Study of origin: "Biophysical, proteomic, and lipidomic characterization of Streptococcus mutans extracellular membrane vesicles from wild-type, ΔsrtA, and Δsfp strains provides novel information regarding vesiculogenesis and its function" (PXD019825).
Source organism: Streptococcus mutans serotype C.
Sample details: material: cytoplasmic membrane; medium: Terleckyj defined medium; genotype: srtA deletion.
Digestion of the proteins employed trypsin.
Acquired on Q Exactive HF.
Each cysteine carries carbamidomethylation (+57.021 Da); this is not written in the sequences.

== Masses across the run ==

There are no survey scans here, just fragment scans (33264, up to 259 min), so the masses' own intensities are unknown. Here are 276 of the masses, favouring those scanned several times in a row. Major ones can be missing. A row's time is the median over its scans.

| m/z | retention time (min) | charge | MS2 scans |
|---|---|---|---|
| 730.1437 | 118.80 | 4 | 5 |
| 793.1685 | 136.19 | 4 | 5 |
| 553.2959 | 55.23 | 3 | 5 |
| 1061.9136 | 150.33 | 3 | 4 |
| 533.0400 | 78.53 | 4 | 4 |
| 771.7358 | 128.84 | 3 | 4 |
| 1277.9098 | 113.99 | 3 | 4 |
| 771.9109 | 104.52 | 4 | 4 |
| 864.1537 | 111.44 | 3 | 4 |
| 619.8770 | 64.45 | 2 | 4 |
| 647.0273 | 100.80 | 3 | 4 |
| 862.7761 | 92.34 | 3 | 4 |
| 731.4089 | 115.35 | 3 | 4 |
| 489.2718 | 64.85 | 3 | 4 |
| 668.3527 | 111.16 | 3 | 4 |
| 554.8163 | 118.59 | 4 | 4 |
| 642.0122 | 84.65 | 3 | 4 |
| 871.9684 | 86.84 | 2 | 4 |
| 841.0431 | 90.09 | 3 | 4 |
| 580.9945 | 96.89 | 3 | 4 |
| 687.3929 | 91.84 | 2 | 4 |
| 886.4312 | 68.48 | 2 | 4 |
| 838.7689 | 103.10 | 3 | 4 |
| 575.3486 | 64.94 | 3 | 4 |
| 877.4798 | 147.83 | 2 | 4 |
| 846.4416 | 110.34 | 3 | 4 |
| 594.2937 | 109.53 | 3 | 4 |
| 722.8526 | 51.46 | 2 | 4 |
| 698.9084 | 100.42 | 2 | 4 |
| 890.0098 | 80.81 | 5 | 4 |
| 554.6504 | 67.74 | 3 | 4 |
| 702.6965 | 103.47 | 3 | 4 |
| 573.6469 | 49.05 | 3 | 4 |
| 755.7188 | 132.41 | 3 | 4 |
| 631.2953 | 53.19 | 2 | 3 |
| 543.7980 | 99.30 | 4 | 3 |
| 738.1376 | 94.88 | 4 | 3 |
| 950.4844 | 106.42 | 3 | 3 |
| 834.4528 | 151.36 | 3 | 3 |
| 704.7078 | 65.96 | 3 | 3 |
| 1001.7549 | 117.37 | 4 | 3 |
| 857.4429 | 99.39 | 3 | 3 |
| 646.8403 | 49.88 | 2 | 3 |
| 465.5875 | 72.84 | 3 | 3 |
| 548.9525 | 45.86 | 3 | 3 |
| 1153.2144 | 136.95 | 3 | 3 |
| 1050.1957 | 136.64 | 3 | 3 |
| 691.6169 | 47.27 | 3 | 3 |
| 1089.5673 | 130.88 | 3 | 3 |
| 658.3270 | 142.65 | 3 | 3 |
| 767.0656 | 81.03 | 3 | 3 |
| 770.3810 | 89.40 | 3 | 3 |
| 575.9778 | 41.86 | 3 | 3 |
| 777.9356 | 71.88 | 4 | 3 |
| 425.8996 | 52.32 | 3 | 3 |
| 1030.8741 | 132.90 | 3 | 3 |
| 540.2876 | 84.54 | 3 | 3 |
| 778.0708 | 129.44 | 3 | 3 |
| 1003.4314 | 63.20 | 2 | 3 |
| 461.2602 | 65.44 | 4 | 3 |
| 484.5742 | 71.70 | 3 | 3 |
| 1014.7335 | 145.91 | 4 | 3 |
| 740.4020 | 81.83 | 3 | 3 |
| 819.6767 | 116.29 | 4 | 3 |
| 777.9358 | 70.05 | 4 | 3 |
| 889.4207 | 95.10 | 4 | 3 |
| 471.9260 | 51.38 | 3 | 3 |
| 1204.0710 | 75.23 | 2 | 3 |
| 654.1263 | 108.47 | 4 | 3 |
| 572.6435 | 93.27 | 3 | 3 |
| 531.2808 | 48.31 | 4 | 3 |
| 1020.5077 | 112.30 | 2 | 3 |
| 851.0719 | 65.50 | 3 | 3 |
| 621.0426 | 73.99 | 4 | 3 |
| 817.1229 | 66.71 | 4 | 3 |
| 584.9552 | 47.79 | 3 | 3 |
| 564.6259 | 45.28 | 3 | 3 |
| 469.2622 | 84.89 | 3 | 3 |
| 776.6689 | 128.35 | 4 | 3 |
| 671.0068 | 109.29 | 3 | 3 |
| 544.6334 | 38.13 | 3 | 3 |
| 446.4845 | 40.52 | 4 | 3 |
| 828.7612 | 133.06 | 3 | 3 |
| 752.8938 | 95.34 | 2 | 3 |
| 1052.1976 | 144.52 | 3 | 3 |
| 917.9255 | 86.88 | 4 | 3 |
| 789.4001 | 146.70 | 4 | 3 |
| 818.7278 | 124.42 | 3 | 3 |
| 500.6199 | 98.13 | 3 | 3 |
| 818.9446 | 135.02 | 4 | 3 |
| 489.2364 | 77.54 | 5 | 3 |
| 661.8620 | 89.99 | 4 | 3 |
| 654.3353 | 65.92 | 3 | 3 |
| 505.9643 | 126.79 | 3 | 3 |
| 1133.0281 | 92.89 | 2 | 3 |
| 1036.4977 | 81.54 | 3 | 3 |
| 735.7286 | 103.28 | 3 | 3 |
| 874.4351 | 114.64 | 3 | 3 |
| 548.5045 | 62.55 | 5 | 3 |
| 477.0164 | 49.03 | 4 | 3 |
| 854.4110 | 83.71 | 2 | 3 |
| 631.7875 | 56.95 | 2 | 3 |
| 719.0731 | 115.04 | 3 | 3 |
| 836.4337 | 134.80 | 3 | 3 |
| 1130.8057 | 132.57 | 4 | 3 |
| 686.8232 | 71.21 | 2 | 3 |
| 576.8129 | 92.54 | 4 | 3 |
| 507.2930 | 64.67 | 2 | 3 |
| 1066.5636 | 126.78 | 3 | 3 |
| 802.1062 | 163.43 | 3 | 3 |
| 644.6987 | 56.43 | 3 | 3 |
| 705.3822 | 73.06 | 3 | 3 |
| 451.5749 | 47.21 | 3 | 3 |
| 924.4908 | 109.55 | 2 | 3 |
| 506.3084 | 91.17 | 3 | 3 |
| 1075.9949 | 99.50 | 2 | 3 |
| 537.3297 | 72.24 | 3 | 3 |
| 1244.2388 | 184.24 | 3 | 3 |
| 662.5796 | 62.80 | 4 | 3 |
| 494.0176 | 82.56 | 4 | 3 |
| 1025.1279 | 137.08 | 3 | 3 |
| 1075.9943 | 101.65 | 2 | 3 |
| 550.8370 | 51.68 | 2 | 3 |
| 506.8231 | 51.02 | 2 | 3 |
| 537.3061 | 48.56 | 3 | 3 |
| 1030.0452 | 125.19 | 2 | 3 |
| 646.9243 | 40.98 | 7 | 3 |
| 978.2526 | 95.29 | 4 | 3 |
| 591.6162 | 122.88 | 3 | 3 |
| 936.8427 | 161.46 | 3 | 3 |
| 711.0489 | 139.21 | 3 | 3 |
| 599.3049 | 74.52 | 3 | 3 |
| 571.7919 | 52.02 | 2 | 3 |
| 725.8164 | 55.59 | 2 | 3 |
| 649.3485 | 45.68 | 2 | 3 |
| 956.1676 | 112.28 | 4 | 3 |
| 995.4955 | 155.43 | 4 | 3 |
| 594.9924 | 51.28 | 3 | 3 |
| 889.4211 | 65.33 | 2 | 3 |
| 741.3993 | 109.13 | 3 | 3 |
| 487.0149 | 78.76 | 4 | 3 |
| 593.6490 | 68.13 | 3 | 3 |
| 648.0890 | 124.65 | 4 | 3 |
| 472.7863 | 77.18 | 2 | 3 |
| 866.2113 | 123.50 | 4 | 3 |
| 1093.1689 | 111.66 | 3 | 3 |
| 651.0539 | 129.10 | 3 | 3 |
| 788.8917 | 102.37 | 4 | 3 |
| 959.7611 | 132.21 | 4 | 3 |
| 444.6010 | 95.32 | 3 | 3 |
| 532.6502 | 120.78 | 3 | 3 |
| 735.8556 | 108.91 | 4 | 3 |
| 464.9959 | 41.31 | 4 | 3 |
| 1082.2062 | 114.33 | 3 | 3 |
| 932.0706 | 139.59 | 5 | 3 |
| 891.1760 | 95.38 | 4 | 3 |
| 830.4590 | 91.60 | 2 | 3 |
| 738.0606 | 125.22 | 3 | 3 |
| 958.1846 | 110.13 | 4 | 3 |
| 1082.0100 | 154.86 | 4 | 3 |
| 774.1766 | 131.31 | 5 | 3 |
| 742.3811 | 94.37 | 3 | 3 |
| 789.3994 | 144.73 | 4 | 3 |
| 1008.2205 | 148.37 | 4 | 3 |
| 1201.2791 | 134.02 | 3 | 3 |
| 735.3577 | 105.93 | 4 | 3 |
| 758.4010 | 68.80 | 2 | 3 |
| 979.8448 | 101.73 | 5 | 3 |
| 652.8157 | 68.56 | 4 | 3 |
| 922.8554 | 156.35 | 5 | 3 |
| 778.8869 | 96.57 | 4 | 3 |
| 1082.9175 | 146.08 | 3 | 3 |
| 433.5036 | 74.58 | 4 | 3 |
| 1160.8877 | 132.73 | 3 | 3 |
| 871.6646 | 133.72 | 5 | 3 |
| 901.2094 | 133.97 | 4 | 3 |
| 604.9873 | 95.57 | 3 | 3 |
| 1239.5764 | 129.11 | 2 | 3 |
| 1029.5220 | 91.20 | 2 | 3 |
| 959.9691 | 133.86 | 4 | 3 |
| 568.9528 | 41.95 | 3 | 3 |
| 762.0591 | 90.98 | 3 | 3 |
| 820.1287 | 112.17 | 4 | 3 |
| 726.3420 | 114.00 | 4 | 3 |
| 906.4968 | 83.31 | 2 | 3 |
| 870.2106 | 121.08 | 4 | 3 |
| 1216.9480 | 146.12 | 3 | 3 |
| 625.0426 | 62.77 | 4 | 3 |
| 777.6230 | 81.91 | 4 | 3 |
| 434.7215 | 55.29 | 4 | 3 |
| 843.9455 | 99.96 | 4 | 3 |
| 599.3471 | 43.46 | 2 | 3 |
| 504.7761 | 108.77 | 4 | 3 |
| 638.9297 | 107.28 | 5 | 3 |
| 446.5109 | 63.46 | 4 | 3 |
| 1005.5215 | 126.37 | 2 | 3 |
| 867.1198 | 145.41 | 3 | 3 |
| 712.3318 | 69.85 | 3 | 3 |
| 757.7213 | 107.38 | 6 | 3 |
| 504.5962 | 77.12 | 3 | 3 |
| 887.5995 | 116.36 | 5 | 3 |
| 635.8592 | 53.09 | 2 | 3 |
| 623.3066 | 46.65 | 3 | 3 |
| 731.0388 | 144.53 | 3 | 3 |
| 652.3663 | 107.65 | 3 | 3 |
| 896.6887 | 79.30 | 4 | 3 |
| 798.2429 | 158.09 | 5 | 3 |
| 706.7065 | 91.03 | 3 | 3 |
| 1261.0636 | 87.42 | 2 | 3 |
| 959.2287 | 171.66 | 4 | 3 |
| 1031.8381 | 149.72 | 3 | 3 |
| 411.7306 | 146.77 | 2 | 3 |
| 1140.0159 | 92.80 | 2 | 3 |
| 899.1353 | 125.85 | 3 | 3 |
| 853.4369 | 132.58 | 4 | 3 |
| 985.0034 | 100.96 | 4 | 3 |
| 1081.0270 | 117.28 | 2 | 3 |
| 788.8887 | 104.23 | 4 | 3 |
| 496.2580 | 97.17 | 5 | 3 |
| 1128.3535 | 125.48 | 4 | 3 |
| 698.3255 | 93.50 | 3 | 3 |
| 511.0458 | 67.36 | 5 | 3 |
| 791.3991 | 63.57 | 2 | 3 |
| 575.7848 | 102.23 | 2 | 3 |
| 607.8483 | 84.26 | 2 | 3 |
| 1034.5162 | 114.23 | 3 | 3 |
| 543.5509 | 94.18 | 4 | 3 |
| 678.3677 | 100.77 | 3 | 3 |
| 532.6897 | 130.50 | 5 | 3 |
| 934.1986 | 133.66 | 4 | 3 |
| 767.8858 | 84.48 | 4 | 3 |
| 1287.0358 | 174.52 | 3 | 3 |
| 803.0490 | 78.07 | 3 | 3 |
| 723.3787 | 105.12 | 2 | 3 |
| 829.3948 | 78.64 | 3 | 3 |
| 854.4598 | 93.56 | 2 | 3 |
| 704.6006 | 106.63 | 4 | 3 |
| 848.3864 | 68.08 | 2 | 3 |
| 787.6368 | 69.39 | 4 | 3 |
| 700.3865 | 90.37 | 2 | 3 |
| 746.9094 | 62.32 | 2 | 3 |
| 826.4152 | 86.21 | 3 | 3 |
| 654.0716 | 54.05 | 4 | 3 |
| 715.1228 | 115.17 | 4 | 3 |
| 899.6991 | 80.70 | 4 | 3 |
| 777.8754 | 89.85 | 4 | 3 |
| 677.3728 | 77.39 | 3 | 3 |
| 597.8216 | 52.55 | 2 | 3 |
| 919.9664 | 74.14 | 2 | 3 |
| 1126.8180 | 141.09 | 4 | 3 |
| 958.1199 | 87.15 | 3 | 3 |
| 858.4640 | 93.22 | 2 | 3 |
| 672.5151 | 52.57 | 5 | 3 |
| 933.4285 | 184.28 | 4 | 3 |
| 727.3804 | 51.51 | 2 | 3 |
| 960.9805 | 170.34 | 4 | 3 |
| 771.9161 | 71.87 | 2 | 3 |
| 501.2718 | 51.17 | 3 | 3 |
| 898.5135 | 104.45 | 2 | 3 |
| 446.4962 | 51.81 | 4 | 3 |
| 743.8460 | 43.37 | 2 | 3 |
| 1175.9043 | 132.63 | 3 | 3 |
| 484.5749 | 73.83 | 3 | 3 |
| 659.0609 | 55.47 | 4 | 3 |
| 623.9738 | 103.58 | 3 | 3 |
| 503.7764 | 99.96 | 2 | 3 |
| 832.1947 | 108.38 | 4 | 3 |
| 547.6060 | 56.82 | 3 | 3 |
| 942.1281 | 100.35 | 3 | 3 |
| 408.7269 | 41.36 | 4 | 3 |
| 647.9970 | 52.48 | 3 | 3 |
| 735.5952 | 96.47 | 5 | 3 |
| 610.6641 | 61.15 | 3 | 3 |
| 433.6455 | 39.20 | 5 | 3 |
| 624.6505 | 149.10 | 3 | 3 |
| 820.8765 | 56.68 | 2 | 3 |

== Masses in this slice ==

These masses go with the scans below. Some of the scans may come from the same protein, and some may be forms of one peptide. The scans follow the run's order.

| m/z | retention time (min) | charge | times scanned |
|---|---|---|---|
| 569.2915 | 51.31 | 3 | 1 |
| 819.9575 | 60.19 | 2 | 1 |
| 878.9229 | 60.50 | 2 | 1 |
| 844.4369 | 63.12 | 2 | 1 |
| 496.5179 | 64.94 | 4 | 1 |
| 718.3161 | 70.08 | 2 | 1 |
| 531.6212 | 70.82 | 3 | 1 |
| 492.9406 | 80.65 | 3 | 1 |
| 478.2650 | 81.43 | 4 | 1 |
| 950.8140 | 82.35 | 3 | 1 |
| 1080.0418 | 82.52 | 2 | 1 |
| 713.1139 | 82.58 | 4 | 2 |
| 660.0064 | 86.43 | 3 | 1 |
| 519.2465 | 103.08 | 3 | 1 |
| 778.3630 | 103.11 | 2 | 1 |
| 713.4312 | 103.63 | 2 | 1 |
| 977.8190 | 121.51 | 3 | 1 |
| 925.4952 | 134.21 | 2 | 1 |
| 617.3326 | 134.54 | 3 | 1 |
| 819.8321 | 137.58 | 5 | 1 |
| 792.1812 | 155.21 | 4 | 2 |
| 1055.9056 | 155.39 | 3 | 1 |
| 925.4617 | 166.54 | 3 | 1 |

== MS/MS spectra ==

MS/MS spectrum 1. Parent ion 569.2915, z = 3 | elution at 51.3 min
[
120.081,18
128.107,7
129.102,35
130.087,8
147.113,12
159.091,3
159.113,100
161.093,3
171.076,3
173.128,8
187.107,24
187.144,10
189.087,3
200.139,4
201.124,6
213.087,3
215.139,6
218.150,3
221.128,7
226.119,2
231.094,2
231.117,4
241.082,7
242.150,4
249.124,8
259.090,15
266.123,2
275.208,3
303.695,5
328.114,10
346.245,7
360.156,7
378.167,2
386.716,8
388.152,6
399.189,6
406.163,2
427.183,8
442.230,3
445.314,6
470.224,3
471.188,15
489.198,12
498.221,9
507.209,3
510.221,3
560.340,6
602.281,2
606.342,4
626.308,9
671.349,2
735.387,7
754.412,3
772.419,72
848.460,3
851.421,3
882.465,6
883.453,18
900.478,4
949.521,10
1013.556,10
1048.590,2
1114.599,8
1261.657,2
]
Ion assignments:
159.113  a2
772.419  y7
129.102  y1-H2O
187.107  b2
883.453  y8-NH3
120.081  immonium F
259.090  int(EE)
147.113  y1
187.144  int(TL-CO)
328.114  int(PDD)
1013.556  y9
498.221  int(PDDVA)
427.183  b4-H2O
130.087  y1-NH3
249.124  int(FT)
1114.599  y10
386.716  y7²⁺
346.245  y3
241.082  int(EE-H2O)
360.156  int(EFT-H2O)
221.128  int(FT-CO)
882.465  y8-H2O
215.139  int(TL)
560.340  y5
388.152  int(EEF-H2O)
445.314  y4
200.139  int(AK)
242.150  int(LQ)
900.478  y8
275.208  y2
754.412  y7-H2O
442.230  y8-NH3²⁺
507.209  int(EEFT)
213.087  int(PD)
406.163  int(EEF)
378.167  int(EFT)
226.119  int(QP)
Shortlist:
1. SVEEFTLQPDDVAKK [very high]

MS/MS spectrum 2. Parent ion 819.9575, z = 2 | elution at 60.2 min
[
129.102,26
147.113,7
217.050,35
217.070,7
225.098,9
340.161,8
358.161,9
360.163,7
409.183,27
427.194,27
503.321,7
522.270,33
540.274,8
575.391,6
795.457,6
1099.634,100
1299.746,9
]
Ion assignments:
1099.634  y11
522.270  b5-H2O
427.194  b4
409.183  b4-H2O
129.102  y1-H2O
1299.746  y13
225.098  int(HS)
340.161  b3
540.274  b5
503.321  y5
147.113  y1
Shortlist:
1. TTHSIPESLGIVVGTK [high]

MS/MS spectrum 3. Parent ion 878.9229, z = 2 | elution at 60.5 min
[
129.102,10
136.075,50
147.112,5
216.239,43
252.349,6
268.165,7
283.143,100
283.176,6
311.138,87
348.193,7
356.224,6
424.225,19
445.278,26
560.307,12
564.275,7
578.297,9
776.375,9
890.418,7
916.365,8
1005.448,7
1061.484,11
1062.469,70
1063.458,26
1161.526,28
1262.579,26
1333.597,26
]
Ion assignments: -
Shortlist: unassigned

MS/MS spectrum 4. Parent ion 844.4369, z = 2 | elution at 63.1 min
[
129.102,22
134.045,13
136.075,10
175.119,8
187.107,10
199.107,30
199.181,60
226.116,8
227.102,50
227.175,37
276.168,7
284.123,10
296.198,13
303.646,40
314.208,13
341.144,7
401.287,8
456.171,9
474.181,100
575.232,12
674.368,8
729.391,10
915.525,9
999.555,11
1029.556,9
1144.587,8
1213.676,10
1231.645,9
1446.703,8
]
Ion assignments:
1231.645  y11
915.525  y8
1029.556  y9
1144.587  y10
1446.703  y13
401.287  y3
175.119  y1
Shortlist:
1. QLNTSDNIQTGDLLR [high]

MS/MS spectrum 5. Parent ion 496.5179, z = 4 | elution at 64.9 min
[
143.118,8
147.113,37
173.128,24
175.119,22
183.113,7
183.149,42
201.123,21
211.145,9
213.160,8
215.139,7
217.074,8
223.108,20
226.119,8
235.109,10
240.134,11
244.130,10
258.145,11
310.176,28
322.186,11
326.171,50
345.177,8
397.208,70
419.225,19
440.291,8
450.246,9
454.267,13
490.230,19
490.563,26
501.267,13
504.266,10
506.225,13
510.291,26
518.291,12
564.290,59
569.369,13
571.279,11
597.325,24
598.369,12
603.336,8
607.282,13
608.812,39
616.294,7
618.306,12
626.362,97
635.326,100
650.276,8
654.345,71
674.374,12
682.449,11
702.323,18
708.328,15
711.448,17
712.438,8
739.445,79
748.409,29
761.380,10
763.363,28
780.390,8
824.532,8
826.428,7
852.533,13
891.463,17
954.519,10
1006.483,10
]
Ion assignments:
654.345  y6
397.208  y3
326.171  int(PID)
608.812  b11²⁺
147.113  y1
763.363  b7
310.176  y2
510.291  y4
597.325  y5
891.463  b8
506.225  b4
454.267  int(KPID)
258.145  int(SGL)
240.134  int(SGL-H2O)
235.109  a2
650.276  b6
345.177  int(GSIS)
Shortlist:
1. FDKDSGLKPIDIGSISYK [very high]
Probable second peptide in the scan: IRAVGELLANQFR, 3+, precursor 496.29. Ions: y1 175.119, y2 322.186, y3 450.246, y4 564.290, b6 626.362, y5 635.326, b7 739.445, y6 748.409, b8 852.533

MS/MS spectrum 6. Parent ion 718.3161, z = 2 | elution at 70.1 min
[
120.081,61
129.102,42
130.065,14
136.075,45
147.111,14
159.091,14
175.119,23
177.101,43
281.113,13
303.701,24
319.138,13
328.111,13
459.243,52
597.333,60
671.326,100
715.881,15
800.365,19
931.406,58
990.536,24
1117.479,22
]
Ion assignments:
671.326  y5
120.081  immonium F
931.406  y7
459.243  y3
177.101  a2
175.119  y1
1117.479  y8
800.365  y6
159.091  immonium W
319.138  b3
Shortlist:
1. GFNWMEPDHFR [very high]

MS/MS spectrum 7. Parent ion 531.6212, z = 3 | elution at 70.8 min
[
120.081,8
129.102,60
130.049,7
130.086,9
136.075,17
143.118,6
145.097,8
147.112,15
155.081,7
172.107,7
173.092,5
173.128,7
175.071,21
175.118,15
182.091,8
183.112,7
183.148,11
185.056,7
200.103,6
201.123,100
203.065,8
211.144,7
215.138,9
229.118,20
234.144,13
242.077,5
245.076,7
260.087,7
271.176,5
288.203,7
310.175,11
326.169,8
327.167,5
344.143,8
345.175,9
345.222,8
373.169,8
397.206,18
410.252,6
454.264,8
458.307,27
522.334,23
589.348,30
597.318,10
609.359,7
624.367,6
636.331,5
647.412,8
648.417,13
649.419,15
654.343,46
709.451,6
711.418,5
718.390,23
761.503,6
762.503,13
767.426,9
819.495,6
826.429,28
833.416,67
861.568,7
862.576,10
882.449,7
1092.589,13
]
Relative to scan 5, this peptide measures about 390.20 Da lighter. Shared peaks include that scan's y1, y2, y3, y5 and y6. Shifted by that mass: that scan's b7 to 373.169 (b4 here).
Ion assignments:
129.102  y1-H2O
654.343  y6
826.429  b8
175.071  a2
397.206  y3
136.075  immonium Y
147.112  y1
1092.589  y10
310.175  y2
597.318  y5
130.086  y1-NH3
767.426  y7
345.175  a4
326.169  int(PID)
203.065  b2
454.264  int(KPID)
373.169  b4
882.449  y8
185.056  b2-H2O
260.087  b3
242.077  b3-H2O
636.331  y6-H2O
Shortlist:
1. DSGLKPIDIGSISYK [very high]
Probable second peptide in the scan: DLDEMGIIR, 2+, precursor 531.27. Ions: y1 175.118, b2 229.118, y2 288.203, b3 344.143, y4 458.307, y5 589.348, y6 718.390, y7 833.416

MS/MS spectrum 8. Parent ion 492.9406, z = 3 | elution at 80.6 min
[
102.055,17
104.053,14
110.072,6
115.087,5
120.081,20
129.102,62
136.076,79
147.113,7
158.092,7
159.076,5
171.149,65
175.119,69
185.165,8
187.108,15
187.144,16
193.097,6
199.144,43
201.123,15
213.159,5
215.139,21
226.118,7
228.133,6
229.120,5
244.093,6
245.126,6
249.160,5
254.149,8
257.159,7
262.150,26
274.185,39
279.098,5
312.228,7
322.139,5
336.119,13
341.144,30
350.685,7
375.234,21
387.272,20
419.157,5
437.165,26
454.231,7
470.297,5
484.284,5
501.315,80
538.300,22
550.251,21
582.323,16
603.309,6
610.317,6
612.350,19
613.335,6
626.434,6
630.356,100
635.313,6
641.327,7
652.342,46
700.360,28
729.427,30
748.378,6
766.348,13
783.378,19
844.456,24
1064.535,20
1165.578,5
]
Ion assignments:
630.356  y5
501.315  y4
136.076  immonium Y
175.119  y1
171.149  a2
199.144  b2
274.185  y2
729.427  y6
437.165  int(TGYD)
844.456  y7
215.139  int(LT)
1064.535  y9
387.272  y3
612.350  y5-H2O
102.055  immonium E
187.144  int(LT-CO)
201.123  int(VE-CO)
336.119  int(GYD)
185.165  int(VL-CO)
312.228  b3
257.159  y2-NH3
158.092  y1-NH3
244.093  int(EN)
613.335  y5-NH3
748.378  b7
228.133  int(NI)
279.098  int(YD)
159.076  int(TG)
322.139  int(TGY)
1165.578  y10
484.284  y4-NH3
470.297  b5
213.159  int(VL)
229.120  int(VE)
Shortlist:
1. VVLTGYDVENIVR [very high]

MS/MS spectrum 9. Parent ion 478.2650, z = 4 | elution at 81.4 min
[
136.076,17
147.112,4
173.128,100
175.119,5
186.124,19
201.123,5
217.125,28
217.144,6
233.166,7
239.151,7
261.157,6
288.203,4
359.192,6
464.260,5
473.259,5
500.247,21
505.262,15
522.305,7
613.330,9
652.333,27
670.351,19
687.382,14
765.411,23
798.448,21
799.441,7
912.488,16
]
Ion assignments:
173.128  a2
652.333  y5
765.411  y6
500.247  int(VRDE)
186.124  int(GK)
912.488  y7
505.262  y4
233.166  int(FL-CO)
261.157  int(FL)
359.192  y3-NH3
201.123  b2
147.112  y1
Shortlist:
1. SIVRDEIGKFLFEQTK [high]

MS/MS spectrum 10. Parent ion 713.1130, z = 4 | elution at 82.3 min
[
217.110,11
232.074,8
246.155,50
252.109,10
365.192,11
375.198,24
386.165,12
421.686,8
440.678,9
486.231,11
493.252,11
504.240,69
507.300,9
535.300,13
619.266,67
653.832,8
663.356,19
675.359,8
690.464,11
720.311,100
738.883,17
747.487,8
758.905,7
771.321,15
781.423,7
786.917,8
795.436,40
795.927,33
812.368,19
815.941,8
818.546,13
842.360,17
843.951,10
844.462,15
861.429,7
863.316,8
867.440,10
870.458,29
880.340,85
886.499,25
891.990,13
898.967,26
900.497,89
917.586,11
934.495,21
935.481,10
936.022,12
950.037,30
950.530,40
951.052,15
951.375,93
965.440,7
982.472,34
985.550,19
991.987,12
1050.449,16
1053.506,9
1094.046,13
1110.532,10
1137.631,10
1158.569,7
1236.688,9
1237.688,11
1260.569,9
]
Ion assignments:
720.311  y6
951.375  y8
900.497  b17²⁺
880.340  y7
504.240  y4
619.266  y5
246.155  y2
950.530  b18²⁺ M+1
795.436  b15²⁺
982.472  b9
950.037  b18²⁺
870.458  y15²⁺
898.967  y16²⁺
375.198  y3
934.495  y17²⁺
663.356  b6
985.550  b19²⁺
738.883  b14²⁺
1050.449  y9
891.990  b17-NH3²⁺
535.300  b5
1094.046  y20²⁺
991.987  y18²⁺
486.231  y4-H2O
365.192  int(LNH)
493.252  int(LNHQ)
690.464  int(PLRLPL)
252.109  int(NH)
843.951  b16²⁺
1110.532  b11
867.440  b8
440.678  y7²⁺
507.300  a5
1053.506  b10
1260.569  y11
863.316  y7-NH3
232.074  int(AC)
786.917  b15-NH3²⁺
965.440  b9-NH3
Shortlist:
1. AVLNHQGFDAGPLRLPLVACTDEEAR [very high]

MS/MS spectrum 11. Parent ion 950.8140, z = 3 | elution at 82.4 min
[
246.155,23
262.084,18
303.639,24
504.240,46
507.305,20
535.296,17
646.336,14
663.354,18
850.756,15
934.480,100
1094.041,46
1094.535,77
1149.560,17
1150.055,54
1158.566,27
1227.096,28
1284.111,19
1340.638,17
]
Against scan 10, the neutral mass is about 1.00 Da heavier. The peaks in common include that scan's b5, y2, y4, y17²⁺ and y20²⁺.
Ion assignments:
934.480  y17²⁺
1094.535  y20²⁺ M+1
1150.055  y21-NH3²⁺
1094.041  y20²⁺
504.240  y4
1227.096  y22²⁺
1158.566  y21²⁺
246.155  y2
507.305  a5
1284.111  y23²⁺
262.084  int(CT)
535.296  b5
1340.638  y24²⁺
1149.560  y21-H2O²⁺
646.336  b6-H2O
Shortlist:
1. AVLNHQ[+0.9840]GFDAGPLRLPLVACTDEEAR [low]

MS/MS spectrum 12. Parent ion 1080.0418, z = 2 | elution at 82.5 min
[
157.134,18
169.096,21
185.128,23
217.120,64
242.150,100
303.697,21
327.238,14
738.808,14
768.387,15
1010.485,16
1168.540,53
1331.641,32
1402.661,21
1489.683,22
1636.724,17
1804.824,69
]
Ion assignments:
242.150  b3
1804.824  y16
1168.540  y10
1331.641  y11
185.128  b2
1489.683  y13
169.096  int(PA)
1402.661  y12
157.134  a2
1010.485  y8
768.387  y6
Shortlist:
1. ALGLPAFSAYSANQTYQTQK [high]

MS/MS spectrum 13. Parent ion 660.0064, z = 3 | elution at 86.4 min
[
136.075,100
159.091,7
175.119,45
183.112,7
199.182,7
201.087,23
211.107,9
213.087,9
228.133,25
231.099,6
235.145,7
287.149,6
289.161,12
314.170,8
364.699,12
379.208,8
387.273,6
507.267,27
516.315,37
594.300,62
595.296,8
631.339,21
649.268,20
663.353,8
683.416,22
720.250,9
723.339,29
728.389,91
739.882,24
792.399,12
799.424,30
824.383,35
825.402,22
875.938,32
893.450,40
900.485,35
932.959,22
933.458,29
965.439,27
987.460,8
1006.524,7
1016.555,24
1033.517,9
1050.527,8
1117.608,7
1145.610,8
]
Ion assignments: -
Shortlist: no reliable match

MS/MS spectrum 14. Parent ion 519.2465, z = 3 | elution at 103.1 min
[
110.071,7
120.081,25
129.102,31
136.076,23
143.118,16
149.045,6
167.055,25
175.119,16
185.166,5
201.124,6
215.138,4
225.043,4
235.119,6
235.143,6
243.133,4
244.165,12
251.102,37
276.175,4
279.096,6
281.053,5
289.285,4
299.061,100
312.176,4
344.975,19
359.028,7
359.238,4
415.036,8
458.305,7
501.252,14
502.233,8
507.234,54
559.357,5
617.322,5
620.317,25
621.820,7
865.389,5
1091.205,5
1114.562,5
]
Ion assignments:
507.234  y4
251.102  a2
620.317  y5
136.076  immonium Y
175.119  y1
279.096  b2
Shortlist:
1. DYIEGLNMLSNMR [high]

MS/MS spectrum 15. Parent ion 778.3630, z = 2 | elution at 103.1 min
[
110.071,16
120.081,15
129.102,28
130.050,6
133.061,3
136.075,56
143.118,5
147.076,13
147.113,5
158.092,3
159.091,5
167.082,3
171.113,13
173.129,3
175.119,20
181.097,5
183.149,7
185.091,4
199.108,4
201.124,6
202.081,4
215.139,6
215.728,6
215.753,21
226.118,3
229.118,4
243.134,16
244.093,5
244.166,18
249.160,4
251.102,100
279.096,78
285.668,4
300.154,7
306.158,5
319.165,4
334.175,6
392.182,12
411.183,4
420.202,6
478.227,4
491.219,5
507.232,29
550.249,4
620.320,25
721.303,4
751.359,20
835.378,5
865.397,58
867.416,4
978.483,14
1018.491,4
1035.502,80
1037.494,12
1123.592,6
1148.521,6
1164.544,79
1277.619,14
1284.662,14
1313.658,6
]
Same neutral mass as scan 14, at another charge and at about the same time. The peaks in common include that scan's b2, y1, y4 and y5.
Ion assignments:
251.102  a2
1035.502  y9
1164.544  y10
279.096  b2
865.397  y7
136.075  immonium Y
507.232  y4
620.320  y5
751.359  y6
175.119  y1
243.134  int(IE)
978.483  y8
1277.619  y11
171.113  int(GL)
392.182  b3
300.154  int(IEG)
215.139  int(IE-CO)
420.202  y3
201.124  int(LS)
143.118  int(GL-CO)
306.158  y2
202.081  int(SN)
173.129  int(LS-CO)
158.092  y1-NH3
Shortlist:
1. DYIEGLNMLSNMR [very high]

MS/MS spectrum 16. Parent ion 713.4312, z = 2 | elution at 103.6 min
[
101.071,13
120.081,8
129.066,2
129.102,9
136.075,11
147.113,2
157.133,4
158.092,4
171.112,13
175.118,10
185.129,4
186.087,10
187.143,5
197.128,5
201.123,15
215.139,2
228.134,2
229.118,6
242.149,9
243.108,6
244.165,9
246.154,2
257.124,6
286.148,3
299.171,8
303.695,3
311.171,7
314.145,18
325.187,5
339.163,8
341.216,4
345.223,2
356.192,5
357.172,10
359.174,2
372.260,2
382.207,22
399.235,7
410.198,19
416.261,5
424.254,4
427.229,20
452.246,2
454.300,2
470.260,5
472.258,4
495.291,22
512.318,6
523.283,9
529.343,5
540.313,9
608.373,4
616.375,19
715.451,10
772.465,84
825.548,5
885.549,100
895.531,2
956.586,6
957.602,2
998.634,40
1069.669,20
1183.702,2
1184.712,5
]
Ion assignments:
1069.669  y9
201.123  a2
101.071  immonium Q
357.172  b3
244.165  y2
129.102  y1-H2O
339.163  b3-H2O
956.586  y8
229.118  b2
470.260  b4
825.548  y7
147.113  y1
372.260  y3
452.246  b4-H2O
Shortlist:
1. DLQLMINLLKPK [high]
Probable second peptide in the scan: LGANAILGVSIAVAR, 2+, precursor 712.93. Ions: b2 171.112, y1 175.118, b3 242.149, y2 246.154, y3 345.223, b4 356.192, y4 416.261, b5 427.229, y5 529.343, b6 540.313, y6 616.375, y8 772.465, y9 885.549, y10 998.634

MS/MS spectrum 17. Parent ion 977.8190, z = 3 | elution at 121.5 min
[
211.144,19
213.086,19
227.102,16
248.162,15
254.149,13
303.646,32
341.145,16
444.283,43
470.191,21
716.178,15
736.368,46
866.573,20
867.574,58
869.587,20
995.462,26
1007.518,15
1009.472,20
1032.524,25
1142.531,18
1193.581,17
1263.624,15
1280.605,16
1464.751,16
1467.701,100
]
Ion assignments:
1467.701  y13
736.368  y7
995.462  y9
1009.472  b10
213.086  int(PD)
1142.531  y10
1193.581  b12
1464.751  b15
1280.605  b13
Shortlist:
1. LVMDGGEHVAIASLAPDLFCVSMNGLSK [high]

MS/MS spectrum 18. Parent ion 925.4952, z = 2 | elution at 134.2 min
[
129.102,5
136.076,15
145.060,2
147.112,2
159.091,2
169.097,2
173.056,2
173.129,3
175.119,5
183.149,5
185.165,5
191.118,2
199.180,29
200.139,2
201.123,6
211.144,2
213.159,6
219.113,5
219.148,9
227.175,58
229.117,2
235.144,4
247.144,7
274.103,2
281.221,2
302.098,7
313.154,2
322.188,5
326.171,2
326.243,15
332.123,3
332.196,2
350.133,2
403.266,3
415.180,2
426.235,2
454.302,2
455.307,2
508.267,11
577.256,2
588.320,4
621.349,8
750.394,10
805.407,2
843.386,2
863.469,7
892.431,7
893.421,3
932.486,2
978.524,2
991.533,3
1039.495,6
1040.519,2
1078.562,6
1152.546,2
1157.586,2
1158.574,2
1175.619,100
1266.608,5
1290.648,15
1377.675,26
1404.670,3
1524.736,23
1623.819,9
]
Ion assignments:
1175.619  y9
227.175  b2
199.180  a2
1377.675  y11
1524.736  y12
1290.648  y10
326.243  b3
508.267  y3
750.394  y5
219.148  int(VF-CO)
1623.819  y13
621.349  y4
247.144  int(VF)
863.469  y6
213.159  int(LV)
1078.562  y8
322.188  y2
175.119  y1
185.165  int(LV-CO)
588.320  y9²⁺
332.123  int(FSD-H2O)
991.533  y7
159.091  immonium W
455.307  b4-H2O
426.235  int(PSQI)
350.133  int(FSD)
Shortlist:
1. ILVFSDPSQIEIWFR [very high]

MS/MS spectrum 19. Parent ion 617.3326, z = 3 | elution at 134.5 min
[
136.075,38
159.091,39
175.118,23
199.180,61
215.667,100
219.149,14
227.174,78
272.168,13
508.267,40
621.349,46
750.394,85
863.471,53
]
The same neutral mass as scan 18, at another charge and at about the same time. The peaks in common include scan 18's b2, y1, y3, y4, y5 and y6.
Ion assignments:
750.394  y5
227.174  b2
199.180  a2
863.471  y6
621.349  y4
508.267  y3
159.091  immonium W
175.118  y1
Shortlist:
1. ILVFSDPSQIEIWFR [high]

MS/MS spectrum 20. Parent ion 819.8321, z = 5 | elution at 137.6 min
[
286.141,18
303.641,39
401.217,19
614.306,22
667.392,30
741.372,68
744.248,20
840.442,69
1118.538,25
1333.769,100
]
Ion assignments:
1333.769  y12
840.442  b7
741.372  b6
667.392  y12²⁺
286.141  int(GEV)
Shortlist:
1. VPYMIHVPGTDKGFISNTYGGEVDALPTLLHLLGIDNK [low]

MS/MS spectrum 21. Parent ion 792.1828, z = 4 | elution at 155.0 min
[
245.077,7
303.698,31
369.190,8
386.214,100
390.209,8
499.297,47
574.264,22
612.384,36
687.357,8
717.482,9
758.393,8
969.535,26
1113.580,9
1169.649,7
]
Ion assignments:
386.214  y4
499.297  y5
612.384  y6
969.535  y9
574.264  b5
1113.580  b10
758.393  b7
369.190  y4-NH3
1169.649  y11
245.077  int(DE)
Shortlist:
1. LCSNVLAQQVIQTSLGGVQSIDELLLPGGR [high]

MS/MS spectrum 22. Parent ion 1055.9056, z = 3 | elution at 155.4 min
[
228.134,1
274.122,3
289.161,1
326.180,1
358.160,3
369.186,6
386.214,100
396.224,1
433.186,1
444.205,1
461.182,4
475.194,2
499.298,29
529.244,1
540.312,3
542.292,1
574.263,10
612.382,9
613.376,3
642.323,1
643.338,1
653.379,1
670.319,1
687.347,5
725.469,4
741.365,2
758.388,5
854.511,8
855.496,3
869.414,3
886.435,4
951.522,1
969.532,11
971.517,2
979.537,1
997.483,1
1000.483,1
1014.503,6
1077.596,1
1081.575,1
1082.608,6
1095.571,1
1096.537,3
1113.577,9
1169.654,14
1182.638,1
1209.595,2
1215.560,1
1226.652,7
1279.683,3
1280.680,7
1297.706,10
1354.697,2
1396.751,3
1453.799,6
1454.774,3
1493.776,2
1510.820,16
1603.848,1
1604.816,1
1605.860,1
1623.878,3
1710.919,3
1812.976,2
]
Same neutral mass as scan 21, at another charge and at about the same time. Shared peaks include scan 21's b5, b7, b10, y4, y5, y6, y9 and y11.
Ion assignments:
386.214  y4
499.298  y5
1510.820  y15
1169.654  y11
969.532  y9
574.263  b5
1297.706  y12
612.382  y6
1113.577  b10
854.511  y8
1226.652  b11
1280.680  y12-NH3
369.186  y4-NH3
1014.503  b9
1453.799  y14
1082.608  y10
687.347  b6
758.388  b7
725.469  y7
461.182  int(CSNV)
886.435  b8
1710.919  y17
1279.683  y12-H2O
358.160  int(IDE)
1096.537  b10-NH3
869.414  b8-NH3
274.122  b2
1354.697  b12
741.365  b7-NH3
475.194  b4
1493.776  y15-NH3
670.319  b6-NH3
997.483  b9-NH3
289.161  y3
1095.571  b10-H2O
228.134  int(QV)
444.205  int(QSID)
951.522  y9-H2O
Shortlist:
1. LCSNVLAQQVIQTSLGGVQSIDELLLPGGR [very high]

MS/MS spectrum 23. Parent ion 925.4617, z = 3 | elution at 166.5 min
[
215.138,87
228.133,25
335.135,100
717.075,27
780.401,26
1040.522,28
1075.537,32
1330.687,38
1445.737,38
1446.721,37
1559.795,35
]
Ion assignments:
335.135  int(NGY)
215.138  b2
1445.737  y12
1330.687  y11
1075.537  y8
228.133  int(IN)
Shortlist:
1. TINGYFATANYLDAAIKDFFDYLK [low]

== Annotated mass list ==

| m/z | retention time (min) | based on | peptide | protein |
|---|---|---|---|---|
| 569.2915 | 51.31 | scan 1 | SVEEFTLQPDDVAKK | SDR family oxidoreductase (A0AAX1K2Z7) |
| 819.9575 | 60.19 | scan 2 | TTHSIPESLGIVVGTK | rnj |
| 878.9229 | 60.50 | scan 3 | not assigned | - |
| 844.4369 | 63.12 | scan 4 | QLNTSDNIQTGDLLR | Sulfatase N-terminal domain-containing protein (Q8DUW6) |
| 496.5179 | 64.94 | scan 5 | FDKDSGLKPIDIGSISYK | Sulfatase N-terminal domain-containing protein (Q8DUW6) |
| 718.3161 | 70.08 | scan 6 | GFNWMEPDHFR | alanine transaminase (A0AAX1K5F5) |
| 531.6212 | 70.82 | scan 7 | DSGLKPIDIGSISYK | Sulfatase N-terminal domain-containing protein (Q8DUW6) |
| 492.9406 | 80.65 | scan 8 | VVLTGYDVENIVR | rnj |
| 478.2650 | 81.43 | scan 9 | SIVRDEIGKFLFEQTK | rnj |
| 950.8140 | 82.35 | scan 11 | AVLNHQ[+0.9840]GFDAGPLRLPLVACTDEEAR (uncertain) | dapA, if the peptide is right |
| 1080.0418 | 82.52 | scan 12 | ALGLPAFSAYSANQTYQTQK | Sulfatase N-terminal domain-containing protein (Q8DUW6) |
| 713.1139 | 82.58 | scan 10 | AVLNHQGFDAGPLRLPLVACTDEEAR | dapA |
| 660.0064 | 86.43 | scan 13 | not assigned | - |
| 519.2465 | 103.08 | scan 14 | DYIEGLNMLSNMR | alanine transaminase (A0AAX1K5F5) |
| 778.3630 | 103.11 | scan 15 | DYIEGLNMLSNMR | alanine transaminase (A0AAX1K5F5) |
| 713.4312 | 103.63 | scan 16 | DLQLMINLLKPK | rnj |
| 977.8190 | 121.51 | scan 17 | LVMDGGEHVAIASLAPDLFCVSMNGLSK | alanine transaminase (A0AAX1K5F5) |
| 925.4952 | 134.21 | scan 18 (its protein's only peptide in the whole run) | ILVFSDPSQIEIWFR | CppA family protein (A0AAX1K0A5) (rests on one peptide) |
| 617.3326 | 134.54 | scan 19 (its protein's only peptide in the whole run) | ILVFSDPSQIEIWFR | CppA family protein (A0AAX1K0A5) (rests on one peptide) |
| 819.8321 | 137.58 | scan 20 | VPYMIHVPGTDKGFISNTYGGEVDALPTLLHLLGIDNK (uncertain) | Sulfatase N-terminal domain-containing protein (Q8DUW6), if the peptide is right |
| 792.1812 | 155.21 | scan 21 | LCSNVLAQQVIQTSLGGVQSIDELLLPGGR | alanine transaminase (A0AAX1K5F5) |
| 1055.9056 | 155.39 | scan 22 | LCSNVLAQQVIQTSLGGVQSIDELLLPGGR | alanine transaminase (A0AAX1K5F5) |
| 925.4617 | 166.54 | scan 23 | TINGYFATANYLDAAIKDFFDYLK (uncertain) | Sulfatase N-terminal domain-containing protein (Q8DUW6), if the peptide is right |

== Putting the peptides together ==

- Scans 2, 8, 9 and 16: 4 peptides of Ribonuclease J (rnj, A0AAX1K353). These scans cover residues 136-151, 249-261, 370-381 and 526-541 of its 554 residues.
- Scans 4, 5, 7 and 12: 4 peptides of Sulfatase N-terminal domain-containing protein (SMU_775c, Q8DUW6). These scans cover residues 200-219 and 627-659 of its 717 residues. Scans 20 and 23 may belong here too.
- Scans 6, 14, 15, 17, 21 and 22: 4 peptides of alanine transaminase (IGS65_009315, A0AAX1K5F5). These scans cover residues 213-240, 263-305 and 368-378 of its 404 residues.